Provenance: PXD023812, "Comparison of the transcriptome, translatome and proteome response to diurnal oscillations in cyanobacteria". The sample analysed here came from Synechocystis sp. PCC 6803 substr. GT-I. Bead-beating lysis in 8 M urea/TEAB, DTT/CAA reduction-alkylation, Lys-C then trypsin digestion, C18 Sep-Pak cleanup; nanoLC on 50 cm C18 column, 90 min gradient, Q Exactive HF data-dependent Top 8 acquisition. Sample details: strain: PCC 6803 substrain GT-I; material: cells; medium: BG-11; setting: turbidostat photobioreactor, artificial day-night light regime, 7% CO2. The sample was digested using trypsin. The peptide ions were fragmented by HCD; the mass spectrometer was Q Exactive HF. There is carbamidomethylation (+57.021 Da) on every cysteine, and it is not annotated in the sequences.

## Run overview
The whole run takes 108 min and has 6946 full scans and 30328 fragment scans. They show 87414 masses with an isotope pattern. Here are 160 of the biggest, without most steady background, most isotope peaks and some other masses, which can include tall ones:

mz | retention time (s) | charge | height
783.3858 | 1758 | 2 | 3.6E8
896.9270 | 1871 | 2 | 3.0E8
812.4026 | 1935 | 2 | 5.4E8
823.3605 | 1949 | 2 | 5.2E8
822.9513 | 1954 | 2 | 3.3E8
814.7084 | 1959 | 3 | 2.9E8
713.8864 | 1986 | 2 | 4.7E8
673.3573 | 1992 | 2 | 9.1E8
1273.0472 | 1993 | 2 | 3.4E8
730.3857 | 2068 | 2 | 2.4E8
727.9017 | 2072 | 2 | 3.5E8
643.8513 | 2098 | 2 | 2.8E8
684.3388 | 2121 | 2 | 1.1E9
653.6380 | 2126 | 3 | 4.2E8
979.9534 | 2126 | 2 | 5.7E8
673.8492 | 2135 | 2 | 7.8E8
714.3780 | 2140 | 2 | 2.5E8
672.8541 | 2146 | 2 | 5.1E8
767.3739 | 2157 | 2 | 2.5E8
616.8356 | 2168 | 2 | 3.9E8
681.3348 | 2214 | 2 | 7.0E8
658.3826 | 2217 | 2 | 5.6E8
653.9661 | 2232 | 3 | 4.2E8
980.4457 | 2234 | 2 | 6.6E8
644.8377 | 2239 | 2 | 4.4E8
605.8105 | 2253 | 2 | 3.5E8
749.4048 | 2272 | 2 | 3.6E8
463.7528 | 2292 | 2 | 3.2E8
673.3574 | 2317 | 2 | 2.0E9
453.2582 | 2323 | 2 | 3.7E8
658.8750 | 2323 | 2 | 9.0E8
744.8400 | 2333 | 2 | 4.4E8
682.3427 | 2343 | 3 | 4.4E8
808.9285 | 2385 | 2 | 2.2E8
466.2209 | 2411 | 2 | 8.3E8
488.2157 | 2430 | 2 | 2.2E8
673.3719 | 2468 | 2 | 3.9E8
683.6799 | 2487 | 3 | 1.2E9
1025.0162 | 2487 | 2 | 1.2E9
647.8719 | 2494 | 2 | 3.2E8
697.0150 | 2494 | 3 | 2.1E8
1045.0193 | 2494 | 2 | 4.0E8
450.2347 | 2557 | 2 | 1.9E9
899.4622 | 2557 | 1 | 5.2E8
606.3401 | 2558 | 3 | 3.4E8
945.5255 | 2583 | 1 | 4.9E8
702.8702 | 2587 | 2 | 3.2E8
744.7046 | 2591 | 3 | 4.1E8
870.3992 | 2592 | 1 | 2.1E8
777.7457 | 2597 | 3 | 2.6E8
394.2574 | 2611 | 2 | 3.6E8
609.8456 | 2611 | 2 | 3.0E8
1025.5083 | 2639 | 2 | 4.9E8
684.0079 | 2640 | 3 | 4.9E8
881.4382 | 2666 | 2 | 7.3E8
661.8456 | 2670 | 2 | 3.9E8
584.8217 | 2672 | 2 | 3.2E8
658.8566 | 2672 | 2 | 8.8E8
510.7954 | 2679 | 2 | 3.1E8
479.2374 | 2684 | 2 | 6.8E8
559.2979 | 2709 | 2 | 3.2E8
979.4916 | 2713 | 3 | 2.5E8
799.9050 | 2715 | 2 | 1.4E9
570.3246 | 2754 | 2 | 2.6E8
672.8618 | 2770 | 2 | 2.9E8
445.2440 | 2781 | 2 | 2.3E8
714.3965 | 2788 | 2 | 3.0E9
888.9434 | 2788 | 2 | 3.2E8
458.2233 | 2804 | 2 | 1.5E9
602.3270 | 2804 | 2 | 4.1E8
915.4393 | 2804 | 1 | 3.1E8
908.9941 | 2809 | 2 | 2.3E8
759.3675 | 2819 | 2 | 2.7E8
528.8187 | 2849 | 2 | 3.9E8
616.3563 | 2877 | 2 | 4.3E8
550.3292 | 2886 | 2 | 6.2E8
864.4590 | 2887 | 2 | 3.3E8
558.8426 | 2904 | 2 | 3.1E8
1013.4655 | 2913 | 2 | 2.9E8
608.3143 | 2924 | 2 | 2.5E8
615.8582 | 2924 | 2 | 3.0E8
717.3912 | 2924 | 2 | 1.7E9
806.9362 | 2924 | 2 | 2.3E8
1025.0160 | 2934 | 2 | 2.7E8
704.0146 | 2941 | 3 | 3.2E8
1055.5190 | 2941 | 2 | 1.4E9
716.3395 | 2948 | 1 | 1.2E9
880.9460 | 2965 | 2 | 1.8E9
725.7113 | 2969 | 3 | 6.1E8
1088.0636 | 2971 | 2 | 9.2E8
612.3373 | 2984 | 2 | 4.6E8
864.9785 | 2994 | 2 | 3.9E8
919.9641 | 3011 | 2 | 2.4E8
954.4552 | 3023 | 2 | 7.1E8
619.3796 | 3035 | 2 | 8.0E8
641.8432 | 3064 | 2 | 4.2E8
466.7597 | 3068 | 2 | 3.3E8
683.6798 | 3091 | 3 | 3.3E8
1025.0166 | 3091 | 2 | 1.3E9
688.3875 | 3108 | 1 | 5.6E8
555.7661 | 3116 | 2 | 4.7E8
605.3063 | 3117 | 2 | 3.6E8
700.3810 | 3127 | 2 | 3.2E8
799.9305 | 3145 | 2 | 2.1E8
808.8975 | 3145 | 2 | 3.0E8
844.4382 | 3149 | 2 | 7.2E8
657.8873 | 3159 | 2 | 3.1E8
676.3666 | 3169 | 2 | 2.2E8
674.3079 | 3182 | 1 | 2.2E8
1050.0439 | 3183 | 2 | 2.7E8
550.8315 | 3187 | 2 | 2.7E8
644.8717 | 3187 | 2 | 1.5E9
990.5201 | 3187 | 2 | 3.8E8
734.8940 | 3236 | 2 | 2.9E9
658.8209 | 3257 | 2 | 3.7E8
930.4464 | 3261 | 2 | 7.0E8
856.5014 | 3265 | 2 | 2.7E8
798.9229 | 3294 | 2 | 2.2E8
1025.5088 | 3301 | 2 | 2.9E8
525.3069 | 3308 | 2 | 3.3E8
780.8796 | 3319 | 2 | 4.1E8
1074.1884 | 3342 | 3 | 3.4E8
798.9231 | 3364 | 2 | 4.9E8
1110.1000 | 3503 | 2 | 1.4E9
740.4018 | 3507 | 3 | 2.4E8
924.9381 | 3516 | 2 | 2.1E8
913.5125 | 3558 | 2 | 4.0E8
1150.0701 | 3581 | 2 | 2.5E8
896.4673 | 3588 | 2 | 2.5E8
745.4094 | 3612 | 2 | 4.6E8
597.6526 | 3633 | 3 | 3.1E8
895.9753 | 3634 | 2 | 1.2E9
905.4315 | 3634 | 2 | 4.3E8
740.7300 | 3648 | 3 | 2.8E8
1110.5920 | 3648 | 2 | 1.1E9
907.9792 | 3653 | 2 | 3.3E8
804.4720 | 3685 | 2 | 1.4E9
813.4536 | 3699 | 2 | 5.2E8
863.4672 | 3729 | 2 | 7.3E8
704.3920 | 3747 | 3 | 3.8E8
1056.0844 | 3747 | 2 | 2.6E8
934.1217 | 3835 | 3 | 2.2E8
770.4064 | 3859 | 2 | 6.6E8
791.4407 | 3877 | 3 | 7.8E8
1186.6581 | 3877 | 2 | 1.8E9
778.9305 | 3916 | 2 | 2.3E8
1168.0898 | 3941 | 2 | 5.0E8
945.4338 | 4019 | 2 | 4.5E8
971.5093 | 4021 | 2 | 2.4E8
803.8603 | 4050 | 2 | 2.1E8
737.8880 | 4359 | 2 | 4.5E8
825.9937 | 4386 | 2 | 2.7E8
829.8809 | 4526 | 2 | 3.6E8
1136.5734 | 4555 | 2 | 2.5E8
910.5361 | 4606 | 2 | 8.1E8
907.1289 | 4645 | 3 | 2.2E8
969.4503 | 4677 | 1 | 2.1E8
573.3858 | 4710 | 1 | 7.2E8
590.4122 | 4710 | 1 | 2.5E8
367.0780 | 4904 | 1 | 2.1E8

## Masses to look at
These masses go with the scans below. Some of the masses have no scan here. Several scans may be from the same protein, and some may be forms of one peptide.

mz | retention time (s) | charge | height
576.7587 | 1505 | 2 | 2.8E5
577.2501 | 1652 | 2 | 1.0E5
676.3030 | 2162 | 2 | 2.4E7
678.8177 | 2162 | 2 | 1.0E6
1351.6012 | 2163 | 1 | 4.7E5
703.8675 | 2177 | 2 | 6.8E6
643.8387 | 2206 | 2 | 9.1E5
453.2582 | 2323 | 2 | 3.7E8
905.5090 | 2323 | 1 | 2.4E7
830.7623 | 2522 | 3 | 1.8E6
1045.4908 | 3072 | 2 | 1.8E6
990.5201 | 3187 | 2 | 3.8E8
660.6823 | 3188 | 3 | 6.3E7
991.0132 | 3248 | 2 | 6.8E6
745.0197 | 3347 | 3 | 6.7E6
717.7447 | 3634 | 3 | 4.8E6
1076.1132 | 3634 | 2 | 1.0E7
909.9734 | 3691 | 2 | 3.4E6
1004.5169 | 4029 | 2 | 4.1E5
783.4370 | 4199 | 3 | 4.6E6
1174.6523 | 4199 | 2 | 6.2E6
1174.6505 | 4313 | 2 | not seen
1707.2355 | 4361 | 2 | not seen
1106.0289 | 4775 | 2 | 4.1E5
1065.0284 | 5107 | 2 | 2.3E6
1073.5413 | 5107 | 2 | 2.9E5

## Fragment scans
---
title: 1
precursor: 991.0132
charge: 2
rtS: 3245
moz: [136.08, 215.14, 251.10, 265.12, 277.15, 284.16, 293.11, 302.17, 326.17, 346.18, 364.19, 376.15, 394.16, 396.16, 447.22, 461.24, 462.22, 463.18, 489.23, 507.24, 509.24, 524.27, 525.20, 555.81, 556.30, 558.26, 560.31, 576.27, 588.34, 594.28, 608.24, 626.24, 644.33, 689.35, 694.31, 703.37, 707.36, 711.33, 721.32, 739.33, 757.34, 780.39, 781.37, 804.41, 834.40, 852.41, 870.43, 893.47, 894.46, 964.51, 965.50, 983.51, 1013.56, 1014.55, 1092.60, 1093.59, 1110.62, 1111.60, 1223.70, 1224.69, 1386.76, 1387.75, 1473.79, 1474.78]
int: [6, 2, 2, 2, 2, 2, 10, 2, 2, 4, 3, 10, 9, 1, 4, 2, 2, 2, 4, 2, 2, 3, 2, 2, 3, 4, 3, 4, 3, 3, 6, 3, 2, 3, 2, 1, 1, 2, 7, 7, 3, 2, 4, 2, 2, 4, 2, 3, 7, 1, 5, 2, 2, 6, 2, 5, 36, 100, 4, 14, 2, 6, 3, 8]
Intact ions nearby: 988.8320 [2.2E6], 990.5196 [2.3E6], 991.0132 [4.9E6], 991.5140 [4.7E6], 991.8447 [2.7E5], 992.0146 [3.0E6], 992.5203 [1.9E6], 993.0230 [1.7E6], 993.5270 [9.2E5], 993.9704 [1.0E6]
Proposed peptide: YETLSYLPPLTDQ[+0.9840]QIAK (0.50) / YETLSYLPPLTDQQ[+0.9840]IAK (0.45)
Too few site-determining ions to place the modification firmly.
From: Ribulose bisphosphate carboxylase small subunit (cbbS, P54206)
Ion assignments under the best match: y(5)+ = 588.34 | y(6)+ = 703.37 | y(7)+ = 804.41 | y(9)+ = 1014.55 | y(10)+ = 1111.60 | y(10)++ = 556.30 | y(11)+ = 1224.69 | y(12)+ = 1387.75 | y(13)+ = 1474.78 | b(2)+ = 293.11 | b(3)+ = 394.16 | b(4)+ = 507.24 | b(5)+ = 594.28 | b(6)+ = 757.34 | b(7)+ = 870.43 | y(10)-H2O+ = 1093.59 | b(3)-H2O+ = 376.15 | b(4)-H2O+ = 489.23 | b(5)-H2O+ = 576.27 | b(6)-H2O+ = 739.33 | b(7)-H2O+ = 852.41 | a(2)+ = 265.12 | TL internal = 215.14 | SY internal = 251.10 | YL internal = 277.15 | TLS-H2O internal = 284.16 | TLS internal = 302.17 | LSY-H2O internal = 346.18 | LSY internal = 364.19 | SYLP internal = 461.24 | PPLTD internal = 524.27 | imm. Y = 136.08

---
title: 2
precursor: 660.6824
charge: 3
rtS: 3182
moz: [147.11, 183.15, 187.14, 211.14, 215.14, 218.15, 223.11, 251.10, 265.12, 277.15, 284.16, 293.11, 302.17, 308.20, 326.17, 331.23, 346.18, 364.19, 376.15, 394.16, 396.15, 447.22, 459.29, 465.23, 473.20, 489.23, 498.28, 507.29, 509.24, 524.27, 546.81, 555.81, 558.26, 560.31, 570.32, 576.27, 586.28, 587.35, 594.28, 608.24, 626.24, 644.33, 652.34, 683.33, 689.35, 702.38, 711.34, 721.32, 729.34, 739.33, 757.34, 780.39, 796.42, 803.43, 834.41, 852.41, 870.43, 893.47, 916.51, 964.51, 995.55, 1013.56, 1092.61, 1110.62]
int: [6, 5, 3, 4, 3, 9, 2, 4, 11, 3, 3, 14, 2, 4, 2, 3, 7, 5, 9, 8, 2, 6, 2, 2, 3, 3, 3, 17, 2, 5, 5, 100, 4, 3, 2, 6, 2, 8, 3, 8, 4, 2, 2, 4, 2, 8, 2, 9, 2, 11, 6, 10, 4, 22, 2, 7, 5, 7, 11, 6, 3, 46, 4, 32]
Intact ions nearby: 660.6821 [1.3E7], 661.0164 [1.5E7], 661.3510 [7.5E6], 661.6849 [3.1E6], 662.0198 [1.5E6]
Proposed peptide: YETLSYLPPLTDQQIAK (0.99)
From: Ribulose bisphosphate carboxylase small subunit (cbbS, P54206)
Ion assignments: y(1)+ = 147.11 | y(2)+ = 218.15 | y(3)+ = 331.23 | y(4)+ = 459.29 | y(5)+ = 587.35 | y(6)+ = 702.38 | y(7)+ = 803.43 | y(8)+ = 916.51 | y(9)+ = 1013.56 | y(9)++ = 507.29 | y(10)+ = 1110.62 | y(10)++ = 555.81 | b(2)+ = 293.11 | b(3)+ = 394.16 | b(5)+ = 594.28 | b(6)+ = 757.34 | b(7)+ = 870.43 | y(5)-NH3+ = 570.32 | y(9)-H2O+ = 995.55 | y(9)-H2O++ = 498.28 | y(10)-H2O+ = 1092.61 | y(10)-H2O++ = 546.81 | b(3)-H2O+ = 376.15 | b(4)-H2O+ = 489.23 | b(5)-H2O+ = 576.27 | b(6)-H2O+ = 739.33 | b(7)-H2O+ = 852.41 | a(2)+ = 265.12 | a(6)+ = 729.34 | LP-CO internal = 183.15 | TL-CO internal = 187.14 | LP internal = 211.14 | TL internal = 215.14 | SY-CO internal = 223.11 | SY internal = 251.10 | YL internal = 277.15 | TLS-H2O internal = 284.16 | TLS internal = 302.17 | LPP internal = 308.20 | LSY-H2O internal = 346.18 | LSY internal = 364.19 | TLSY internal = 465.23 | TDQQ internal = 473.20 | PPLTD internal = 524.27 | PLTDQQ internal = 683.33

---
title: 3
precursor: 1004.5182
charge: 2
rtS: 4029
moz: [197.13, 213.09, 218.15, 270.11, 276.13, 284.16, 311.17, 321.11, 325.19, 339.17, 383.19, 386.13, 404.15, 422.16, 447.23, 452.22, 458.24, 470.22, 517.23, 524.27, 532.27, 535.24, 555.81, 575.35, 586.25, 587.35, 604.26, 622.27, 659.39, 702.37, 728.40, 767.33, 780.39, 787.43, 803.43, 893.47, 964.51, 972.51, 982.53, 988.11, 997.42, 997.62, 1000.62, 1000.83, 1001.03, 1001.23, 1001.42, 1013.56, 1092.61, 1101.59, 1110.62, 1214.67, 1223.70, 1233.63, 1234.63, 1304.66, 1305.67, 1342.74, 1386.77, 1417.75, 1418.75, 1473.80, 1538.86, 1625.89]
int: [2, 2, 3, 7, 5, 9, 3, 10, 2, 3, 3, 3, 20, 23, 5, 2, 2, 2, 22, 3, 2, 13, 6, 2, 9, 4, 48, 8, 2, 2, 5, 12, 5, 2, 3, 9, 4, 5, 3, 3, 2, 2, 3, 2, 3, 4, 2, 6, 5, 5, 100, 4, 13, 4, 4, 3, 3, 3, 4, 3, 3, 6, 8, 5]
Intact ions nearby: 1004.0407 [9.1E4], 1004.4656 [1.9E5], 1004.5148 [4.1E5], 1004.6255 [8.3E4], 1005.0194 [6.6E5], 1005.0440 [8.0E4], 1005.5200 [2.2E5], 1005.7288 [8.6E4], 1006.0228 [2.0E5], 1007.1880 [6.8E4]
Compared with scan 2, this peptide measures about 28.00 Da heavier. The peaks in common include that scan's y(2)+, y(5)+, y(6)+, y(7)+, y(9)+, y(10)+ and y(10)++. Moved by the same mass: scan 2's b(2)+ to 321.11, b(3)+ to 422.16, b(5)+ to 622.27.
Proposed peptide: [+27.9949]-YETLSYLPPLTDQQIAK (0.90)
From: Ribulose bisphosphate carboxylase small subunit (cbbS, P54206)
Ion assignments: y(2)+ = 218.15 | y(5)+ = 587.35 | y(6)+ = 702.37 | y(7)+ = 803.43 | y(9)+ = 1013.56 | y(10)+ = 1110.62 | y(10)++ = 555.81 | y(11)+ = 1223.70 | y(12)+ = 1386.77 | y(13)+ = 1473.80 | b(2)+ = 321.11 | b(3)+ = 422.16 | b(4)+ = 535.24 | b(5)+ = 622.27 | y(10)-H2O+ = 1092.61 | y(13)-H2O++ = 728.40 | b(3)-H2O+ = 404.15 | b(4)-H2O+ = 517.23 | b(5)-H2O+ = 604.26 | b(6)-H2O+ = 767.33 | PPLTD internal = 524.27

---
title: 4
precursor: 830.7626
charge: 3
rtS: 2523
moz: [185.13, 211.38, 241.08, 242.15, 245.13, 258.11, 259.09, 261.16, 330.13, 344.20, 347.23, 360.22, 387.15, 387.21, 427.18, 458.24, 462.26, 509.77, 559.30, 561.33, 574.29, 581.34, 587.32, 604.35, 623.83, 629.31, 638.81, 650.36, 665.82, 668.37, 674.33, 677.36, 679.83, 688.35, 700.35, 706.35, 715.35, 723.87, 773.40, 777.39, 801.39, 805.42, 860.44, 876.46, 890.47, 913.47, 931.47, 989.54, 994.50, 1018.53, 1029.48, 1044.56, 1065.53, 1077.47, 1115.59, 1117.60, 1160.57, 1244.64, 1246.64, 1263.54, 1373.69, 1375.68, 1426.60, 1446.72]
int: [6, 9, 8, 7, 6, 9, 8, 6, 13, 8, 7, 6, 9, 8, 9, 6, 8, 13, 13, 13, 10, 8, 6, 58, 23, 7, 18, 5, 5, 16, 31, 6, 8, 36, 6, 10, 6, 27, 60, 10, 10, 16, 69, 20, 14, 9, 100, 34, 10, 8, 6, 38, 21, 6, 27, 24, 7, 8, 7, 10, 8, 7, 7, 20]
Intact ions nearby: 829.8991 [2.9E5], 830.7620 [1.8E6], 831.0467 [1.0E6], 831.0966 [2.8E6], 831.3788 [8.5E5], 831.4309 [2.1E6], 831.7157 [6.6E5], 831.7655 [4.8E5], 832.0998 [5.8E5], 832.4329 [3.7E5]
Proposed peptide: VPETHLQALQEEAIASPDVDTVK (0.99)
From: Slr1800 protein (slr1800, P72814)
Ion assignments: y(3)+ = 347.23 | y(4)+ = 462.26 | y(5)+ = 561.33 | y(7)+ = 773.40 | y(7)++ = 387.21 | y(8)+ = 860.44 | y(9)+ = 931.47 | y(10)+ = 1044.56 | y(11)+ = 1115.59 | y(12)+ = 1244.64 | y(13)+ = 1373.69 | b(6)+ = 677.36 | b(7)+ = 805.42 | b(8)+ = 876.46 | b(9)+ = 989.54 | b(10)+ = 1117.60 | b(10)++ = 559.30 | b(11)+ = 1246.64 | b(11)++ = 623.83 | b(12)+ = 1375.68 | b(12)++ = 688.35 | b(13)+ = 1446.72 | b(13)++ = 723.87 | y(9)-H2O+ = 913.47 | b(12)-NH3++ = 679.83 | b(13)-NH3++ = 715.35 | AL internal = 185.13 | EE-H2O internal = 241.08 | LQ internal = 242.15 | QE internal = 258.11 | EE internal = 259.09 | EEA internal = 330.13 | QEE internal = 387.15 | PDVD internal = 427.18 | PETHLQ internal = 706.35

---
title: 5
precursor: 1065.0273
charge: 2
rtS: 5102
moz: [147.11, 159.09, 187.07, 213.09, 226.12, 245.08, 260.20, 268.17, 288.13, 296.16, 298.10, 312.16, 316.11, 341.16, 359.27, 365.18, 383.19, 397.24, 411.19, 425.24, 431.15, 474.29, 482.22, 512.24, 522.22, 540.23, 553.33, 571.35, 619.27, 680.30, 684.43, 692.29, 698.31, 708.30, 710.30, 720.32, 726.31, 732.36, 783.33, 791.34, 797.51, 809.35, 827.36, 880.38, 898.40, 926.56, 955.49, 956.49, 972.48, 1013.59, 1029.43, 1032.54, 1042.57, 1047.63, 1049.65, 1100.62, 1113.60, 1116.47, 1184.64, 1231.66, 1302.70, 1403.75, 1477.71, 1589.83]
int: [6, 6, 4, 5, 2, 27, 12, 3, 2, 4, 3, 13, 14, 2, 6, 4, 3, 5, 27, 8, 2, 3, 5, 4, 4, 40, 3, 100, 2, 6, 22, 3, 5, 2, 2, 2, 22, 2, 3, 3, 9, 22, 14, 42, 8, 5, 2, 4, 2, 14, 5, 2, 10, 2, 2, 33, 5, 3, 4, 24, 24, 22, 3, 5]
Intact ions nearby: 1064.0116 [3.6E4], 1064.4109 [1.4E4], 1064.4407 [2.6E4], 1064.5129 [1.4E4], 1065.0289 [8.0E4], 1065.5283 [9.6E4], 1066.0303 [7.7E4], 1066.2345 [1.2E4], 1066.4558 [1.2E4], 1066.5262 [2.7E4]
Proposed peptide: [-17.0265]-QLADEWTAMSSELLPDVLK (0.99)
From: Slr1800 protein (slr1800, P72814)
Ion assignments: y(1)+ = 147.11 | y(2)+ = 260.20 | y(3)+ = 359.27 | y(4)+ = 474.29 | y(5)+ = 571.35 | y(6)+ = 684.43 | y(7)+ = 797.51 | y(8)+ = 926.56 | y(9)+ = 1013.59 | y(10)+ = 1100.62 | y(11)+ = 1231.66 | y(12)+ = 1302.70 | y(13)+ = 1403.75 | y(14)+ = 1589.83 | b(3)+ = 296.16 | b(4)+ = 411.19 | b(5)+ = 540.23 | b(6)+ = 726.31 | b(7)+ = 827.36 | b(8)+ = 898.40 | b(9)+ = 1029.43 | b(10)+ = 1116.47 | y(5)-H2O+ = 553.33 | b(5)-H2O+ = 522.22 | b(6)-H2O+ = 708.30 | b(7)-H2O+ = 809.35 | b(8)-H2O+ = 880.38 | a(3)+ = 268.17 | a(4)+ = 383.19 | a(5)+ = 512.24 | a(6)+ = 698.31 | AD internal = 187.07 | PD internal = 213.09 | DE internal = 245.08 | WT internal = 288.13 | ADE-H2O internal = 298.10 | PDV internal = 312.16 | ADE internal = 316.11 | LPDV internal = 425.24 | DEW internal = 431.15 | imm. W = 159.09

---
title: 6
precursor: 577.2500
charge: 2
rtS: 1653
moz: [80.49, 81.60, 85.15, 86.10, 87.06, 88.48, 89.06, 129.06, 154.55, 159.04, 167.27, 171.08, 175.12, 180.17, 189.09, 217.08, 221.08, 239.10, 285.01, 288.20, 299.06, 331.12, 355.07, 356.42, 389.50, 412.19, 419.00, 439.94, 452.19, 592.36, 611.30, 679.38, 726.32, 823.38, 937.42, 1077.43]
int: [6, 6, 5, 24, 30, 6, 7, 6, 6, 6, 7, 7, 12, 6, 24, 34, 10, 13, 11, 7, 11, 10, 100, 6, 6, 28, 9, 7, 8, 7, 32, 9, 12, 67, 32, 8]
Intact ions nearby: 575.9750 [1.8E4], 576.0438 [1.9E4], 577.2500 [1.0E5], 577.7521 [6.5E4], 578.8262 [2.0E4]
Proposed peptide: SENPN[+0.9840]CYIR (0.99)
From: Ribulose bisphosphate carboxylase small subunit (cbbS, P54206)
Ion assignments: y(1)+ = 175.12 | y(2)+ = 288.20 | y(4)+ = 611.30 | y(5)+ = 726.32 | y(6)+ = 823.38 | y(6)++ = 412.19 | y(7)+ = 937.42 | b(2)+ = 217.08 | b(3)+ = 331.12 | a(2)+ = 189.09 | imm. L/I = 86.10 | imm. N = 87.06

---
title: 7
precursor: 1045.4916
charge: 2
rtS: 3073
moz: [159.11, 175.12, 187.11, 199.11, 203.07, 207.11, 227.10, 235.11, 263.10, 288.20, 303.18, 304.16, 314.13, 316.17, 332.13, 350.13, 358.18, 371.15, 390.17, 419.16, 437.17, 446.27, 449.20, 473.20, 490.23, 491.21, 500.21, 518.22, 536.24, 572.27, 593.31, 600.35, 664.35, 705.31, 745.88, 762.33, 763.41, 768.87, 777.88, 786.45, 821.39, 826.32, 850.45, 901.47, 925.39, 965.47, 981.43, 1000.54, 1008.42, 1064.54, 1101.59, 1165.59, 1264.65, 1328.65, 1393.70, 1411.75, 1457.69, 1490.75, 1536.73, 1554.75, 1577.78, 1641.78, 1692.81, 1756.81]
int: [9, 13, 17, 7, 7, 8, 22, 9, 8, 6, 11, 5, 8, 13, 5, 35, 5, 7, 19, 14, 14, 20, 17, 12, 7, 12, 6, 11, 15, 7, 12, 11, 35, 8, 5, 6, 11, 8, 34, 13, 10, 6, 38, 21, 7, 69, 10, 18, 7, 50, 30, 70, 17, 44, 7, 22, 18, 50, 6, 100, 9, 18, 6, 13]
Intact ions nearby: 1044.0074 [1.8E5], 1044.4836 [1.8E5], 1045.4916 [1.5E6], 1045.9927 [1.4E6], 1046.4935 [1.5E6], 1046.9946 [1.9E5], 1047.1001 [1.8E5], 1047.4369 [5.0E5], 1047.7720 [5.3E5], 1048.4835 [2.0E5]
Proposed peptide: VSFDSPEYTVDSVAM[+15.9949]GTLR (0.99)
From: GDP-mannose 4,6-dehydratase (rfbD, P72586)
Ion assignments: y(1)+ = 175.12 | y(2)+ = 288.20 | y(4)+ = 446.27 | y(5)+ = 593.31 | y(6)+ = 664.35 | y(7)+ = 763.41 | y(8)+ = 850.45 | y(9)+ = 965.47 | y(10)+ = 1064.54 | y(11)+ = 1165.59 | y(12)+ = 1328.65 | y(13)+ = 1457.69 | y(14)+ = 1554.75 | y(14)++ = 777.88 | y(15)+ = 1641.78 | y(15)++ = 821.39 | y(16)+ = 1756.81 | b(2)+ = 187.11 | b(4)+ = 449.20 | b(5)+ = 536.24 | b(7)+ = 762.33 | b(8)+ = 925.39 | y(6)-CH4SO+ = 600.35 | y(8)-CH4SO+ = 786.45 | y(9)-CH4SO+ = 901.47 | y(10)-CH4SO+ = 1000.54 | y(11)-CH4SO+ = 1101.59 | y(12)-CH4SO+ = 1264.65 | y(13)-CH4SO+ = 1393.70 | y(14)-CH4SO+ = 1490.75 | y(14)-H2O+ = 1536.73 | y(14)-CH4SO++ = 745.88 | y(14)-H2O++ = 768.87 | y(15)-CH4SO+ = 1577.78 | y(16)-CH4SO+ = 1692.81 | b(3)-H2O+ = 316.17 | b(5)-H2O+ = 518.22 | b(9)-H2O+ = 1008.42 | a(2)+ = 159.11 | PE-CO internal = 199.11 | DS internal = 203.07 | SF-CO internal = 207.11 | PE internal = 227.10 | SF internal = 235.11 | FD internal = 263.10 | SPE internal = 314.13 | SFD-H2O internal = 332.13 | SFD internal = 350.13 | PEY internal = 390.17 | SFDS internal = 437.17 | PEYT internal = 491.21 | PEYTVD internal = 705.31

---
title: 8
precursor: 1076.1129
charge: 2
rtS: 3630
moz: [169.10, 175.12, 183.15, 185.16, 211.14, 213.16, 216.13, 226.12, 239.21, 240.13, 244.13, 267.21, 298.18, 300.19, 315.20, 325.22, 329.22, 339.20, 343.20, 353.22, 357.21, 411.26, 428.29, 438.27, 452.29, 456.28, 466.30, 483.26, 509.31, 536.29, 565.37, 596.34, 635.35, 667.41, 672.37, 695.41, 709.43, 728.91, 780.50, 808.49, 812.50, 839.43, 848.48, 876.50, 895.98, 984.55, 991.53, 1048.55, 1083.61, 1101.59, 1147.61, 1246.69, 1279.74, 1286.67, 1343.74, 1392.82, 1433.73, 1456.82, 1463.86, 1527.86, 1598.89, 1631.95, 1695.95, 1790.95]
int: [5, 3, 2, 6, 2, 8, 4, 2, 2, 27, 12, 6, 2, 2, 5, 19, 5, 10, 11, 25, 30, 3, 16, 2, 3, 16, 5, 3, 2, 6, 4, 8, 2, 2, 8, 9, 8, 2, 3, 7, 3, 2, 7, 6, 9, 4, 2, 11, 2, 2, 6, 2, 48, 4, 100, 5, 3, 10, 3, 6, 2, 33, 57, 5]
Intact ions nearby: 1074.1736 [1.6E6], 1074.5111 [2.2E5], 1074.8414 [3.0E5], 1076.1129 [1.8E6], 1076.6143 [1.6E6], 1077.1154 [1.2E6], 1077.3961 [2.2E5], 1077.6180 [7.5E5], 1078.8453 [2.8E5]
Proposed peptide: IVSGVPAAIPVVGDQLVTLM[+15.9949]R (0.99)
From: Cytochrome b6 (petB, Q57038)
Ion assignments: y(1)+ = 175.12 | y(4)+ = 536.29 | y(5)+ = 635.35 | y(7)+ = 876.50 | y(8)+ = 991.53 | y(9)+ = 1048.55 | y(10)+ = 1147.61 | y(11)+ = 1246.69 | y(12)+ = 1343.74 | y(12)++ = 672.37 | y(13)+ = 1456.82 | y(13)++ = 728.91 | y(14)+ = 1527.86 | y(15)+ = 1598.89 | y(16)+ = 1695.95 | y(16)++ = 848.48 | b(2)+ = 213.16 | b(3)+ = 300.19 | b(4)+ = 357.21 | b(5)+ = 456.28 | b(8)+ = 695.41 | b(9)+ = 808.49 | y(7)-CH4SO+ = 812.50 | y(9)-CH4SO+ = 984.55 | y(10)-CH4SO+ = 1083.61 | y(12)-CH4SO+ = 1279.74 | y(13)-CH4SO+ = 1392.82 | y(14)-CH4SO+ = 1463.86 | y(16)-CH4SO+ = 1631.95 | b(4)-H2O+ = 339.20 | b(5)-H2O+ = 438.27 | a(2)+ = 185.16 | a(4)+ = 329.22 | a(5)+ = 428.29 | a(8)+ = 667.41 | a(9)+ = 780.50 | PA internal = 169.10 | IP-CO internal = 183.15 | IP internal = 211.14 | VSG-H2O internal = 226.12 | PAA internal = 240.13 | VSG internal = 244.13 | VSGV internal = 343.20 | PAAI internal = 353.22

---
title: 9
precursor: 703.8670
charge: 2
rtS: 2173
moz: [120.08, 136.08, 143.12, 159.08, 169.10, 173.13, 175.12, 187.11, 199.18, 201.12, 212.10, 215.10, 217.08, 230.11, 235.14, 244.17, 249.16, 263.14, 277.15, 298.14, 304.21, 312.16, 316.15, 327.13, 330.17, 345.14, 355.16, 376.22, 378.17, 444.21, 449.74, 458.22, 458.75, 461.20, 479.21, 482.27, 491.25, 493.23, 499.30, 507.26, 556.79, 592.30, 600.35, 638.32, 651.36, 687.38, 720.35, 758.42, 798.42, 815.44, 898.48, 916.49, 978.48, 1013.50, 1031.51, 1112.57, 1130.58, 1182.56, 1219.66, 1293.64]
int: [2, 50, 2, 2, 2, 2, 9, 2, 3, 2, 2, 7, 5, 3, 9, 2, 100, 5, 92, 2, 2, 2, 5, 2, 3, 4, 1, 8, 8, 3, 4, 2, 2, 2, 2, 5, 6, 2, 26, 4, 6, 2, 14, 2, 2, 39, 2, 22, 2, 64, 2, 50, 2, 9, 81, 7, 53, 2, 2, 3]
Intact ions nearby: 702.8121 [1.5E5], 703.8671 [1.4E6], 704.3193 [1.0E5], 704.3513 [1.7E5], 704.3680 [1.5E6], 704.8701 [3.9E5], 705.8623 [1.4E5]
Proposed peptide: LYVDTGASTPNLR (0.99)
From: Slr1800 protein (slr1800, P72814)
Ion assignments: y(1)+ = 175.12 | y(4)+ = 499.30 | y(5)+ = 600.35 | y(6)+ = 687.38 | y(7)+ = 758.42 | y(8)+ = 815.44 | y(9)+ = 916.49 | y(9)++ = 458.75 | y(10)+ = 1031.51 | y(11)+ = 1130.58 | y(12)+ = 1293.64 | b(2)+ = 277.15 | b(3)+ = 376.22 | b(4)+ = 491.25 | b(5)+ = 592.30 | b(7)+ = 720.35 | y(4)-NH3+ = 482.27 | y(9)-H2O+ = 898.48 | y(9)-H2O++ = 449.74 | y(10)-H2O+ = 1013.50 | y(10)-H2O++ = 507.26 | y(11)-H2O+ = 1112.57 | y(11)-H2O++ = 556.79 | y(12)-H2O++ = 638.32 | a(2)+ = 249.16 | TG internal = 159.08 | VD-CO internal = 187.11 | PN internal = 212.10 | VD internal = 215.10 | DT internal = 217.08 | TGA internal = 230.11 | YV-CO internal = 235.14 | YV internal = 263.14 | VDT-H2O internal = 298.14 | VDT internal = 316.15 | DTGA internal = 345.14 | YVD internal = 378.17 | YVDT internal = 479.21 | imm. Y = 136.08

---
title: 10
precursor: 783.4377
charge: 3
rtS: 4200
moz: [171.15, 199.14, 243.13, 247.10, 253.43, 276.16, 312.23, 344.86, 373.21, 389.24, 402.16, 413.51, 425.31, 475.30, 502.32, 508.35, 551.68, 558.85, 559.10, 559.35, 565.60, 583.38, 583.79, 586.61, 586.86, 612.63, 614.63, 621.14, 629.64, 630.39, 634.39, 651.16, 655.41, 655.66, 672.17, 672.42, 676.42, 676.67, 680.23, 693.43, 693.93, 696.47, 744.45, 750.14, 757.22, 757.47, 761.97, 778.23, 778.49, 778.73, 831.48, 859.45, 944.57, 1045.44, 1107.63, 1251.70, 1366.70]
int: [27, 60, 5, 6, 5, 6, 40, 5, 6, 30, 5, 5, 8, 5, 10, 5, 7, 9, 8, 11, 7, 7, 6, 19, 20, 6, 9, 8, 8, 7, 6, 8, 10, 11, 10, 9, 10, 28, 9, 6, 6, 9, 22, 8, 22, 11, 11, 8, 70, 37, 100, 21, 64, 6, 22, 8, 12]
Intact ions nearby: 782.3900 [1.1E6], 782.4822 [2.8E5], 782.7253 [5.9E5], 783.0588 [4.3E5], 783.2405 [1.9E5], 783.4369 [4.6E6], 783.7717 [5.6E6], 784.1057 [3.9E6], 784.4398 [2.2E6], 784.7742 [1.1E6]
Proposed peptide: VVLLTGITGQDGSYLSELLLEK (0.99)
From: GDP-mannose 4,6-dehydratase (rfbD, P72586)
Ion assignments: y(2)+ = 276.16 | y(3)+ = 389.24 | y(4)+ = 502.32 | y(6)+ = 744.45 | y(7)+ = 831.48 | y(8)+ = 944.57 | y(9)+ = 1107.63 | y(12)+ = 1366.70 | b(2)+ = 199.14 | b(3)+ = 312.23 | b(4)+ = 425.31 | b(6)+ = 583.38 | b(7)+ = 696.47 | b(5)-H2O+ = 508.35 | a(2)+ = 171.15 | EL internal = 243.13 | TGIT internal = 373.21

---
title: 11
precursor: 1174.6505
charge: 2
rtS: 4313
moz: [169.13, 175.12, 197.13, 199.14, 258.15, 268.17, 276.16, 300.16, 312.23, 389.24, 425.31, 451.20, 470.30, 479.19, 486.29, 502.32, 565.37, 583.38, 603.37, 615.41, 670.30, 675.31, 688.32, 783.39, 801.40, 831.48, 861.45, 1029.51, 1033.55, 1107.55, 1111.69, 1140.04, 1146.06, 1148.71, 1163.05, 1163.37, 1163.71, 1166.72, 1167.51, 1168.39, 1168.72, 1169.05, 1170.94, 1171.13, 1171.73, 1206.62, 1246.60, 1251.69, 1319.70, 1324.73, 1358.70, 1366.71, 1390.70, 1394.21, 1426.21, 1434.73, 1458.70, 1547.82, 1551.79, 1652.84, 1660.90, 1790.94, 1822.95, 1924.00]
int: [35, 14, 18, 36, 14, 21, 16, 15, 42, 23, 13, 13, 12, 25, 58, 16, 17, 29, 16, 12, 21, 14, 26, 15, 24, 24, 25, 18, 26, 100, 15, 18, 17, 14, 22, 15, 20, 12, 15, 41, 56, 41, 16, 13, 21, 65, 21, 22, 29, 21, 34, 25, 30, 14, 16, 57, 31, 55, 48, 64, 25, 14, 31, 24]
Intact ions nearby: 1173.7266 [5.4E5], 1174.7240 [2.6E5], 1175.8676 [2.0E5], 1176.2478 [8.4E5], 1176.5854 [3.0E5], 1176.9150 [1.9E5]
The same neutral mass as scan 10, at another charge, but 2 min later. Recurring here: that scan's b(3)+, b(4)+, b(6)+, y(2)+, y(3)+, y(4)+, y(7)+ and y(12)+.
Proposed peptide: VVLLTGITGQDGSYLSELLLEK (0.99)
From: GDP-mannose 4,6-dehydratase (rfbD, P72586)
Ion assignments: y(2)+ = 276.16 | y(3)+ = 389.24 | y(4)+ = 502.32 | y(5)+ = 615.41 | y(7)+ = 831.48 | y(11)+ = 1251.69 | y(12)+ = 1366.71 | y(14)+ = 1551.79 | y(15)+ = 1652.84 | y(17)+ = 1822.95 | y(18)+ = 1924.00 | b(2)+ = 199.14 | b(3)+ = 312.23 | b(4)+ = 425.31 | b(6)+ = 583.38 | y(2)-H2O+ = 258.15 | b(6)-H2O+ = 565.37

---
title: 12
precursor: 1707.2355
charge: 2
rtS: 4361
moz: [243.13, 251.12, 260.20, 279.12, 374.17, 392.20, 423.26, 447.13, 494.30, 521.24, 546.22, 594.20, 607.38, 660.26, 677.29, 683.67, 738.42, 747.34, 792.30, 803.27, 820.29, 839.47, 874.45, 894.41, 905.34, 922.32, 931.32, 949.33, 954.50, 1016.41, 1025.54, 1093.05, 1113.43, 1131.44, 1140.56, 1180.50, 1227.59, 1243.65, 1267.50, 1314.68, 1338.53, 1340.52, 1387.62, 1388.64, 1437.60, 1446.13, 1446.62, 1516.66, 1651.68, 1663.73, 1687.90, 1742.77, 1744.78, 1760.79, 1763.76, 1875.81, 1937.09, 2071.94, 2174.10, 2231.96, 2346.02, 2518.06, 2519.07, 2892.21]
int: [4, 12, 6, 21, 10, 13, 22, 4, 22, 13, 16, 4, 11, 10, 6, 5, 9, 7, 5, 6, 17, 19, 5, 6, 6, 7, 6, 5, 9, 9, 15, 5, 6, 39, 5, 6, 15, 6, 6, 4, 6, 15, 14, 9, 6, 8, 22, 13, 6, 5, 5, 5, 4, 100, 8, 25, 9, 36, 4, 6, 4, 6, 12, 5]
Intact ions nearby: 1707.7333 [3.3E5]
Proposed peptide: no confident match
Some peaks fit a peptide that may have been co-isolated: MFIEPEFGDNCPVDPFECSDADTMLAYLK/2 at m/z 1706.23, with y(2)+ = 260.20 | b(2)+ = 279.12 | b(3)+ = 392.20 | y(3)+ = 423.26 | y(4)+ = 494.30 | b(4)+ = 521.24 | y(5)+ = 607.38 | y(6)+ = 738.42 | b(6)+ = 747.34 | y(7)+ = 839.47 | b(7)+ = 894.41 | y(8)+ = 954.50 | y(9)+ = 1025.54 | y(10)+ = 1140.56 | b(10)+ = 1180.50 | y(11)+ = 1227.59 | b(11)+ = 1340.52 | y(12)+ = 1387.62 | y(13)+ = 1516.66 | b(14)+ = 1651.68 | y(14)+ = 1663.73 | y(15)+ = 1760.79 | y(16)+ = 1875.81 | y(18)+ = 2071.94 | y(19)+ = 2231.96 | y(20)+ = 2346.02 | y(22)+ = 2518.06

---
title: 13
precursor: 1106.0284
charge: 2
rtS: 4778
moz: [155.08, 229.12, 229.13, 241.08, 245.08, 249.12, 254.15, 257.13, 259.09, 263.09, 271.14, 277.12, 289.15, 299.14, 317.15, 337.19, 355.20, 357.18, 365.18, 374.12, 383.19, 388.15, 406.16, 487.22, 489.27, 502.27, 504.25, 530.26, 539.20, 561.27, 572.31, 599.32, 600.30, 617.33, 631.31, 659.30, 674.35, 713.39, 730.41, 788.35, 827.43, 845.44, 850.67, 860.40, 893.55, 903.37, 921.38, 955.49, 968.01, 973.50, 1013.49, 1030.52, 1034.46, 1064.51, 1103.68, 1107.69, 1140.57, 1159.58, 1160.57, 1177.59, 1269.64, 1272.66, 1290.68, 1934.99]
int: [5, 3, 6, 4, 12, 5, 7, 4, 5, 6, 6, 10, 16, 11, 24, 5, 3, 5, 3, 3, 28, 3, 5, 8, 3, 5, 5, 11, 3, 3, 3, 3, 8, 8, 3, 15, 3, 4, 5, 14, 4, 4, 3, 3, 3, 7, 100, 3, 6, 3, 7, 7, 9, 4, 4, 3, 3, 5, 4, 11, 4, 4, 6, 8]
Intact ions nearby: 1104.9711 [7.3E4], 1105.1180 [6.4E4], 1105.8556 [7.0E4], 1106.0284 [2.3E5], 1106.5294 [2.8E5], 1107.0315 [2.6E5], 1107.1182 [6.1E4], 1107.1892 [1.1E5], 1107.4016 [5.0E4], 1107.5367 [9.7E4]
Proposed peptide: QVEFLLDQGFIPGVEFEED (0.99)
From: Ribulose bisphosphate carboxylase small subunit (cbbS, P54206)
Ion assignments: y(2)+ = 263.09 | y(4)+ = 539.20 | y(8)+ = 921.38 | y(9)+ = 1034.46 | b(3)+ = 357.18 | b(4)+ = 504.25 | b(5)+ = 617.33 | b(6)+ = 730.41 | b(7)+ = 845.44 | b(8)+ = 973.50 | b(9)+ = 1030.52 | b(10)+ = 1177.59 | b(11)+ = 1290.68 | y(2)-H2O+ = 245.08 | y(3)-H2O+ = 374.12 | y(8)-H2O+ = 903.37 | b(4)-NH3+ = 487.22 | b(5)-H2O+ = 599.32 | b(5)-NH3+ = 600.30 | b(6)-NH3+ = 713.39 | b(7)-H2O+ = 827.43 | b(8)-H2O+ = 955.49 | b(9)-NH3+ = 1013.49 | b(10)-H2O+ = 1159.58 | b(10)-NH3+ = 1160.57 | b(11)-H2O+ = 1272.66 | PG internal = 155.08 | VE internal = 229.12 | EE-H2O internal = 241.08 | EF-CO internal = 249.12 | PGV internal = 254.15 | EE internal = 259.09 | EF internal = 277.12 | PGVE internal = 383.19 | EFE-H2O internal = 388.15 | EFE internal = 406.16 | VEFL internal = 489.27 | PGVEF internal = 530.26 | PGVEFE internal = 659.30

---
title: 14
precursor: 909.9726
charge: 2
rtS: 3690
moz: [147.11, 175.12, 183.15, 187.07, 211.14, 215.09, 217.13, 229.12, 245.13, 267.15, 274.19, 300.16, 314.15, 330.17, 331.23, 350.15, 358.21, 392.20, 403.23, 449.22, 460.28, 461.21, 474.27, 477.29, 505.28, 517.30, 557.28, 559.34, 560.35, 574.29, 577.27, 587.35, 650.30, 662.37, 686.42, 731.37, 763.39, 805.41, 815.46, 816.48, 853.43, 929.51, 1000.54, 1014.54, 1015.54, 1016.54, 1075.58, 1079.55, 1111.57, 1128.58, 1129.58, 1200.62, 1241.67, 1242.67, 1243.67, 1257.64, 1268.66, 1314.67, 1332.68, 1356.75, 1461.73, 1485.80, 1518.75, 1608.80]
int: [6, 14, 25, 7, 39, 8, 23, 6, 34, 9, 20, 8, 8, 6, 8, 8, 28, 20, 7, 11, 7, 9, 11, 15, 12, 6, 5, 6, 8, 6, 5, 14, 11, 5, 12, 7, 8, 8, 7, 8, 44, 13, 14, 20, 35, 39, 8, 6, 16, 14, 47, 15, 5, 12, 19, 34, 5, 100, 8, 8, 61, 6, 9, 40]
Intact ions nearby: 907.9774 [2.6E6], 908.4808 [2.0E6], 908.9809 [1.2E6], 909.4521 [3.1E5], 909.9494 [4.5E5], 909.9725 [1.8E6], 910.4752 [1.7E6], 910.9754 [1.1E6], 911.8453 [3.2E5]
Proposed peptide: LPFFGGAT[+27.9949]ANEVLAEVR (0.90)
From: Ribulose bisphosphate carboxylase small subunit (cbbS, P54206)
Ion assignments: y(1)+ = 175.12 | y(2)+ = 274.19 | y(3)+ = 403.23 | y(4)+ = 474.27 | y(5)+ = 587.35 | y(6)+ = 686.42 | y(7)+ = 815.46 | y(8)+ = 929.51 | y(9)+ = 1000.54 | y(10)+ = 1129.58 | y(11)+ = 1200.62 | y(12)+ = 1257.64 | y(13)+ = 1314.67 | y(14)+ = 1461.73 | y(14)++ = 731.37 | y(15)+ = 1608.80 | y(16)++ = 853.43 | b(2)+ = 211.14 | b(3)+ = 358.21 | b(4)+ = 505.28 | y(10)-H2O+ = 1111.57 | a(2)+ = 183.15 | a(4)+ = 477.29 | PF-CO internal = 217.13 | EV internal = 229.12 | PF internal = 245.13 | AEV internal = 300.16 | PFF internal = 392.20 | PFFG internal = 449.22

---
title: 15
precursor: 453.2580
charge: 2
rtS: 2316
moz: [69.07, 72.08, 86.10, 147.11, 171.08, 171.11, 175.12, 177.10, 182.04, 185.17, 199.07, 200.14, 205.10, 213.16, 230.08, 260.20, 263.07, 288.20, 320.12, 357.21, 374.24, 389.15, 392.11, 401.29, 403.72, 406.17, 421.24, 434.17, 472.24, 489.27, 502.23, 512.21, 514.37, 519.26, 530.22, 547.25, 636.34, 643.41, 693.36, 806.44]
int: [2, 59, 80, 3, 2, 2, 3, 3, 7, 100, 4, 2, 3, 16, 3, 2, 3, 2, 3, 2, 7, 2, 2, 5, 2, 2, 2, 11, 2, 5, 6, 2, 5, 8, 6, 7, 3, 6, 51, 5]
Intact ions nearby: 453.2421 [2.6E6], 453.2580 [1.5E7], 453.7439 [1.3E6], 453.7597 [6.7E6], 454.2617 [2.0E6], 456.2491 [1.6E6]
Proposed peptide: VIGFDNIK (0.99)
From: Ribulose bisphosphate carboxylase small subunit (cbbS, P54206)
Ion assignments: y(1)+ = 147.11 | y(2)+ = 260.20 | y(3)+ = 374.24 | y(4)+ = 489.27 | y(5)+ = 636.34 | y(6)+ = 693.36 | y(7)+ = 806.44 | y(7)++ = 403.72 | b(2)+ = 213.16 | y(3)-NH3+ = 357.21 | y(4)-NH3+ = 472.24 | a(2)+ = 185.17 | IG internal = 171.11 | GF-CO internal = 177.10 | GF internal = 205.10 | DN internal = 230.08 | GFD internal = 320.12 | GFDN internal = 434.17 | imm. V = 72.08 | imm. L/I = 86.10
Another precursor seems to contribute: DM[+15.9949]EIILR/2 at m/z 453.24, with y(1)+ = 175.12 | b(2)+ = 263.07 | y(2)+ = 288.20 | b(3)+ = 392.11 | y(3)+ = 401.29 | y(4)+ = 514.37 | y(5)+ = 643.41

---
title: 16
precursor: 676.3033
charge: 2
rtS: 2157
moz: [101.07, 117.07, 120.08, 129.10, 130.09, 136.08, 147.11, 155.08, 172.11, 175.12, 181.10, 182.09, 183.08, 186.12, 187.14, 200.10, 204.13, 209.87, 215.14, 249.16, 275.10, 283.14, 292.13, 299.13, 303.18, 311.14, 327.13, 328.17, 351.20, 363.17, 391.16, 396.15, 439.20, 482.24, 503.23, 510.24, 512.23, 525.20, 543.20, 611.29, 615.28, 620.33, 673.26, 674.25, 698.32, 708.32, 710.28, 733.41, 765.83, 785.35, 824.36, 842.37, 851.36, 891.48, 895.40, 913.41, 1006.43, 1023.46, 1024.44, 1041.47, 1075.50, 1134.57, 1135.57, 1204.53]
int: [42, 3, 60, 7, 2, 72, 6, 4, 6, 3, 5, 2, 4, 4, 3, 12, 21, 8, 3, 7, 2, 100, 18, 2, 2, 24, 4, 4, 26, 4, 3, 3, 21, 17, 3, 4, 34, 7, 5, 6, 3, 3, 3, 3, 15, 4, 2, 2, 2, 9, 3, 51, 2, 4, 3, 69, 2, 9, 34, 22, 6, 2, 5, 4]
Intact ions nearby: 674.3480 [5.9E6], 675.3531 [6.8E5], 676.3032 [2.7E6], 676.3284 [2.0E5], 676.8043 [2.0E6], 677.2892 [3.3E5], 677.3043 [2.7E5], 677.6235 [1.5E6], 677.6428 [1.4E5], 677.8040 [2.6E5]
Proposed peptide: FYQAGSSEMFGK (0.99)
From: GDP-mannose 4,6-dehydratase (rfbD, P72586)
Ion assignments: y(1)+ = 147.11 | y(2)+ = 204.13 | y(3)+ = 351.20 | y(4)+ = 482.24 | y(5)+ = 611.29 | y(6)+ = 698.32 | y(7)+ = 785.35 | y(8)+ = 842.37 | y(9)+ = 913.41 | y(10)+ = 1041.47 | y(11)+ = 1204.53 | b(2)+ = 311.14 | b(3)+ = 439.20 | b(4)+ = 510.24 | y(1)-H2O+ = 129.10 | y(1)-NH3+ = 130.09 | y(2)-H2O+ = 186.12 | y(8)-H2O+ = 824.36 | y(9)-H2O+ = 895.40 | y(10)-H2O+ = 1023.46 | y(10)-NH3+ = 1024.44 | y(10)-H2O++ = 512.23 | a(2)+ = 283.14 | QA-CO internal = 172.11 | QA internal = 200.10 | YQ internal = 292.13 | YQA internal = 363.17 | imm. Q = 101.07 | imm. F = 120.08 | imm. Y = 136.08

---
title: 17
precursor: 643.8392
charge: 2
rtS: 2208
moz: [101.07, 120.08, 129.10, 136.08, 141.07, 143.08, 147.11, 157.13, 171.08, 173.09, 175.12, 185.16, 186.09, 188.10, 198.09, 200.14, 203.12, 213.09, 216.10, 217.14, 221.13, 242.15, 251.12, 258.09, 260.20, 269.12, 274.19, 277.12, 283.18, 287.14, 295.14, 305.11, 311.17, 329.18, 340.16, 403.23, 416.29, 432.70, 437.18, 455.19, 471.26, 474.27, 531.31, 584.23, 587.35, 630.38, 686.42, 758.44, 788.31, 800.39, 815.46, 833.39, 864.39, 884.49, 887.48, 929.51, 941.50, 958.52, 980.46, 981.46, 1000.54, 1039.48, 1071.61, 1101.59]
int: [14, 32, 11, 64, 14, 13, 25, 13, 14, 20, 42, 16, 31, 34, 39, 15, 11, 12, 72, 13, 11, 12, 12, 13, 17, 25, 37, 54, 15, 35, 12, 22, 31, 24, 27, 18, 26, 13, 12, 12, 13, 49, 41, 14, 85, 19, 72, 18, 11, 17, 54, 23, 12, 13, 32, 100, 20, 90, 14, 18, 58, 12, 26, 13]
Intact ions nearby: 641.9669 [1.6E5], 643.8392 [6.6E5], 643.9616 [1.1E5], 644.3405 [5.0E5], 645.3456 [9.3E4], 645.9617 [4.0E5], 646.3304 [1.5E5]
Compared with scan 14, this peptide measures about 532.27 Da lighter. The peaks in common include scan 14's y(2)+, y(3)+, y(4)+, y(5)+, y(6)+, y(7)+, y(8)+ and y(9)+.
Proposed peptide: GGATANEVLAEVR (0.99)
From: Ribulose bisphosphate carboxylase small subunit (cbbS, P54206)
Ion assignments: y(1)+ = 175.12 | y(2)+ = 274.19 | y(3)+ = 403.23 | y(4)+ = 474.27 | y(5)+ = 587.35 | y(6)+ = 686.42 | y(7)+ = 815.46 | y(8)+ = 929.51 | y(9)+ = 1000.54 | y(10)+ = 1101.59 | b(3)+ = 186.09 | b(4)+ = 287.14 | b(4)-H2O+ = 269.12 | b(5)-H2O+ = 340.16 | b(6)-NH3+ = 455.19 | b(7)-NH3+ = 584.23

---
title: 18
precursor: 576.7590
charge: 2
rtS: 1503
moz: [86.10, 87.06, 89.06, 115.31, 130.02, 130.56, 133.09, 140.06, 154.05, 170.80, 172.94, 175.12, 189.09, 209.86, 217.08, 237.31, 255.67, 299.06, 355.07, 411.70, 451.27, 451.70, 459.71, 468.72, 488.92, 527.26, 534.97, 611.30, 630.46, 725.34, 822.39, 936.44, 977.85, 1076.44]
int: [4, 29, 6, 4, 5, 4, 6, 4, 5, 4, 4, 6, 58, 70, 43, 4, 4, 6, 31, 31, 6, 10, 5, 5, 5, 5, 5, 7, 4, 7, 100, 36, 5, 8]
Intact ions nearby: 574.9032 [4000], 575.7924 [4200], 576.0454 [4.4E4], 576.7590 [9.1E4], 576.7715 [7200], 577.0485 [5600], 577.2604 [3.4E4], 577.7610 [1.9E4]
Against scan 6, the neutral mass is about 0.98 Da lighter. The peaks in common include scan 6's b(2)+, y(1)+ and y(4)+. Moved by the same mass, divided by the ion's charge: that scan's y(5)+ to 725.34, y(6)+ to 822.39, y(6)++ to 411.70, y(7)+ to 936.44.
Proposed peptide: SENPNCYIR (0.99)
From: Ribulose bisphosphate carboxylase small subunit (cbbS, P54206)
Ion assignments: y(1)+ = 175.12 | y(3)+ = 451.27 | y(4)+ = 611.30 | y(5)+ = 725.34 | y(6)+ = 822.39 | y(6)++ = 411.70 | y(7)+ = 936.44 | y(7)++ = 468.72 | b(2)+ = 217.08 | a(2)+ = 189.09 | imm. L/I = 86.10 | imm. N = 87.06

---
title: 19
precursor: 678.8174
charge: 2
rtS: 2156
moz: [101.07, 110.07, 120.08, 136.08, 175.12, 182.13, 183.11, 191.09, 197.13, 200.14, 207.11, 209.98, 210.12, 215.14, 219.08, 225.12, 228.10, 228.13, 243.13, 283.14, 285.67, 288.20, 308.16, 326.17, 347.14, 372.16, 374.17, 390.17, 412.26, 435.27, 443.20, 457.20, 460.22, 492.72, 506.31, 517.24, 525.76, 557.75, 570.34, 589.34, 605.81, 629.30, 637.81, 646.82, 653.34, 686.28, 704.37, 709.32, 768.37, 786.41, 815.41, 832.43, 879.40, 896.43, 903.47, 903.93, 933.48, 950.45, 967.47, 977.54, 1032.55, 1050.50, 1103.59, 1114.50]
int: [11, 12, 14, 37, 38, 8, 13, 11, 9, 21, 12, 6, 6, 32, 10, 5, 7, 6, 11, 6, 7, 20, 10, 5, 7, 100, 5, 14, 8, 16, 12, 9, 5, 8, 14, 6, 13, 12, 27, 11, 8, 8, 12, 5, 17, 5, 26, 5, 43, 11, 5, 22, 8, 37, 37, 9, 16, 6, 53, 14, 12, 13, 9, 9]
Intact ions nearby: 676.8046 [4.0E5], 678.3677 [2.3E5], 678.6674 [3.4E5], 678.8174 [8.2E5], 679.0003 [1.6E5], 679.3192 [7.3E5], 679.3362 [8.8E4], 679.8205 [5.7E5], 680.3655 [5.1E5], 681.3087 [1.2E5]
Proposed peptide: ELM[+15.9949]AQDM[+15.9949]AFIR (0.99)
From: GDP-mannose 4,6-dehydratase (rfbD, P72586)
Ion assignments: y(1)+ = 175.12 | y(2)+ = 288.20 | y(3)+ = 435.27 | y(4)+ = 506.31 | y(5)+ = 653.34 | y(6)+ = 768.37 | y(7)+ = 896.43 | y(8)+ = 967.47 | y(9)+ = 1114.50 | y(9)++ = 557.75 | b(2)+ = 243.13 | b(3)+ = 390.17 | y(5)-CH4SO+ = 589.34 | y(6)-CH4SO+ = 704.37 | y(7)-CH4SO+ = 832.43 | y(7)-NH3+ = 879.40 | y(8)-CH4SO+ = 903.47 | y(8)-NH3+ = 950.45 | y(9)-CH4SO+ = 1050.50 | y(9)-CH4SO++ = 525.76 | b(2)-H2O+ = 225.12 | b(3)-CH4SO+ = 326.17 | b(3)-H2O+ = 372.16 | b(4)-H2O+ = 443.20 | b(6)-H2O+ = 686.28 | a(2)+ = 215.14 | precursor-CH4SO++ = 646.82 | M[+15.9949]A-CO internal = 191.09 | M[+15.9949]A internal = 219.08 | M[+15.9949]AQ internal = 347.14 | LM[+15.9949]AQ internal = 460.22 | imm. Q = 101.07 | imm. F = 120.08

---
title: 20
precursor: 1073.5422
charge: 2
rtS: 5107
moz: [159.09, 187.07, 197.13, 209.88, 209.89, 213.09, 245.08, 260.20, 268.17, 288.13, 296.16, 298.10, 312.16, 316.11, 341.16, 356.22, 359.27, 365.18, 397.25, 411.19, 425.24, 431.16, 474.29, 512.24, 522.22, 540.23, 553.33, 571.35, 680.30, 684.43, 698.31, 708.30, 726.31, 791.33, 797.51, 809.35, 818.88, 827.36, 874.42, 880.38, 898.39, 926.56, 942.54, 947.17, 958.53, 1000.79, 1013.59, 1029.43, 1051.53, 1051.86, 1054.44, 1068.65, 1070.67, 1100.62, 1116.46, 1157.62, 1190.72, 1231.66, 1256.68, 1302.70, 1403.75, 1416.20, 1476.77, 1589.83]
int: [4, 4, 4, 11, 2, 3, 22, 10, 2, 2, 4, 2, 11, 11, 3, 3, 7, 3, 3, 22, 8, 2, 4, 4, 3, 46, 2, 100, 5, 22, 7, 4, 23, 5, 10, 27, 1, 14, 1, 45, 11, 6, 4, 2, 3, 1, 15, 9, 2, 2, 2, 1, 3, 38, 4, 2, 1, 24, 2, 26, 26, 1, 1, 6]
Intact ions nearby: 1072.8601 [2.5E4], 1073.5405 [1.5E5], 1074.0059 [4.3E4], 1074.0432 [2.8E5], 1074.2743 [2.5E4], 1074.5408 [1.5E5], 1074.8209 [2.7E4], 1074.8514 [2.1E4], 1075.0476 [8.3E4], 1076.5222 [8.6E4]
Compared with scan 5, the neutral mass is about 17.03 Da heavier. Shared peaks include scan 5's y(7)+, y(8)+, y(9)+, y(10)+, y(11)+, y(12)+, y(13)+ and y(14)+.
Proposed peptide: QLADEWTAMSSELLPDVLK (0.99)
From: Slr1800 protein (slr1800, P72814)
Ion assignments: y(2)+ = 260.20 | y(3)+ = 359.27 | y(4)+ = 474.29 | y(5)+ = 571.35 | y(6)+ = 684.43 | y(7)+ = 797.51 | y(8)+ = 926.56 | y(9)+ = 1013.59 | y(10)+ = 1100.62 | y(11)+ = 1231.66 | y(12)+ = 1302.70 | y(13)+ = 1403.75 | y(14)+ = 1589.83 | y(5)-H2O+ = 553.33 | b(3)-NH3+ = 296.16 | b(4)-NH3+ = 411.19 | b(5)-NH3+ = 540.23 | b(6)-NH3+ = 726.31 | b(7)-NH3+ = 827.36 | b(8)-NH3+ = 898.39 | b(9)-NH3+ = 1029.43 | b(10)-NH3+ = 1116.46 | AD internal = 187.07 | PD internal = 213.09 | DE internal = 245.08 | WT internal = 288.13 | ADE-H2O internal = 298.10 | PDV internal = 312.16 | ADE internal = 316.11 | ELL internal = 356.22 | LPDV internal = 425.24 | DEW internal = 431.16 | imm. W = 159.09

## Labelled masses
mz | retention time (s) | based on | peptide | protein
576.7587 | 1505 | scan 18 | SENPNCYIR | cbbS
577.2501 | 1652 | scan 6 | SENPN[+0.9840]CYIR | cbbS
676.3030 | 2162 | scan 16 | FYQAGSSEMFGK | rfbD
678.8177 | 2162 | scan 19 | ELM[+15.9949]AQDM[+15.9949]AFIR | rfbD
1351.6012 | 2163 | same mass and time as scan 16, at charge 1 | FYQAGSSEMFGK | rfbD
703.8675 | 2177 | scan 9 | LYVDTGASTPNLR | Slr1800 protein (P72814)
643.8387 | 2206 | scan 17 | GGATANEVLAEVR | cbbS
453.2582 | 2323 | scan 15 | VIGFDNIK | cbbS
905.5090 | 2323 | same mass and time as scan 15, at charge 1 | VIGFDNIK | cbbS
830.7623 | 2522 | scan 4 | VPETHLQALQEEAIASPDVDTVK | Slr1800 protein (P72814)
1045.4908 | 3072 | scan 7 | VSFDSPEYTVDSVAM[+15.9949]GTLR | rfbD
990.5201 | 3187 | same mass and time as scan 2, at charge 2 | YETLSYLPPLTDQQIAK | cbbS
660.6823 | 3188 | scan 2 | YETLSYLPPLTDQQIAK | cbbS
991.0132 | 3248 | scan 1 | YETLSYLPPLTDQ[+0.9840]QIAK (site uncertain) | cbbS
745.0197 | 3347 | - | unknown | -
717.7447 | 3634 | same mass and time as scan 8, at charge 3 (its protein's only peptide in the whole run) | IVSGVPAAIPVVGDQLVTLM[+15.9949]R | petB (rests on one peptide)
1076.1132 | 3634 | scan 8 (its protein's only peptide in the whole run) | IVSGVPAAIPVVGDQLVTLM[+15.9949]R | petB (rests on one peptide)
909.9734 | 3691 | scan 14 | LPFFGGAT[+27.9949]ANEVLAEVR | cbbS
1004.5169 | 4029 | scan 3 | [+27.9949]-YETLSYLPPLTDQQIAK | cbbS
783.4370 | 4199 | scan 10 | VVLLTGITGQDGSYLSELLLEK | rfbD
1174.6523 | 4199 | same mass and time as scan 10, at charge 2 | VVLLTGITGQDGSYLSELLLEK | rfbD
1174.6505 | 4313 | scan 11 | VVLLTGITGQDGSYLSELLLEK | rfbD
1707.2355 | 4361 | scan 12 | unknown | -
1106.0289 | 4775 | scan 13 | QVEFLLDQGFIPGVEFEED | cbbS
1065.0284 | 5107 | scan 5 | [-17.0265]-QLADEWTAMSSELLPDVLK | Slr1800 protein (P72814)
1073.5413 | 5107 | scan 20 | QLADEWTAMSSELLPDVLK | Slr1800 protein (P72814)

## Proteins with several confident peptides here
- Scans 1, 2, 3, 6, 13, 14, 15, 17 and 18: 6 peptides of Ribulose bisphosphate carboxylase small subunit (cbbS, P54206). These scans cover residues 10-45, 58-74 and 78-94 of its 113 residues.
- Scans 4, 5, 9 and 20: 3 peptides of Slr1800 protein (slr1800, P72814). These scans cover residues 159-177, 200-222 and 298-310 of its 355 residues.
- Scans 7, 10, 11, 16 and 19: 4 peptides of GDP-mannose 4,6-dehydratase (rfbD, P72586). These scans cover residues 6-27, 96-114, 132-143 and 344-354 of its 362 residues.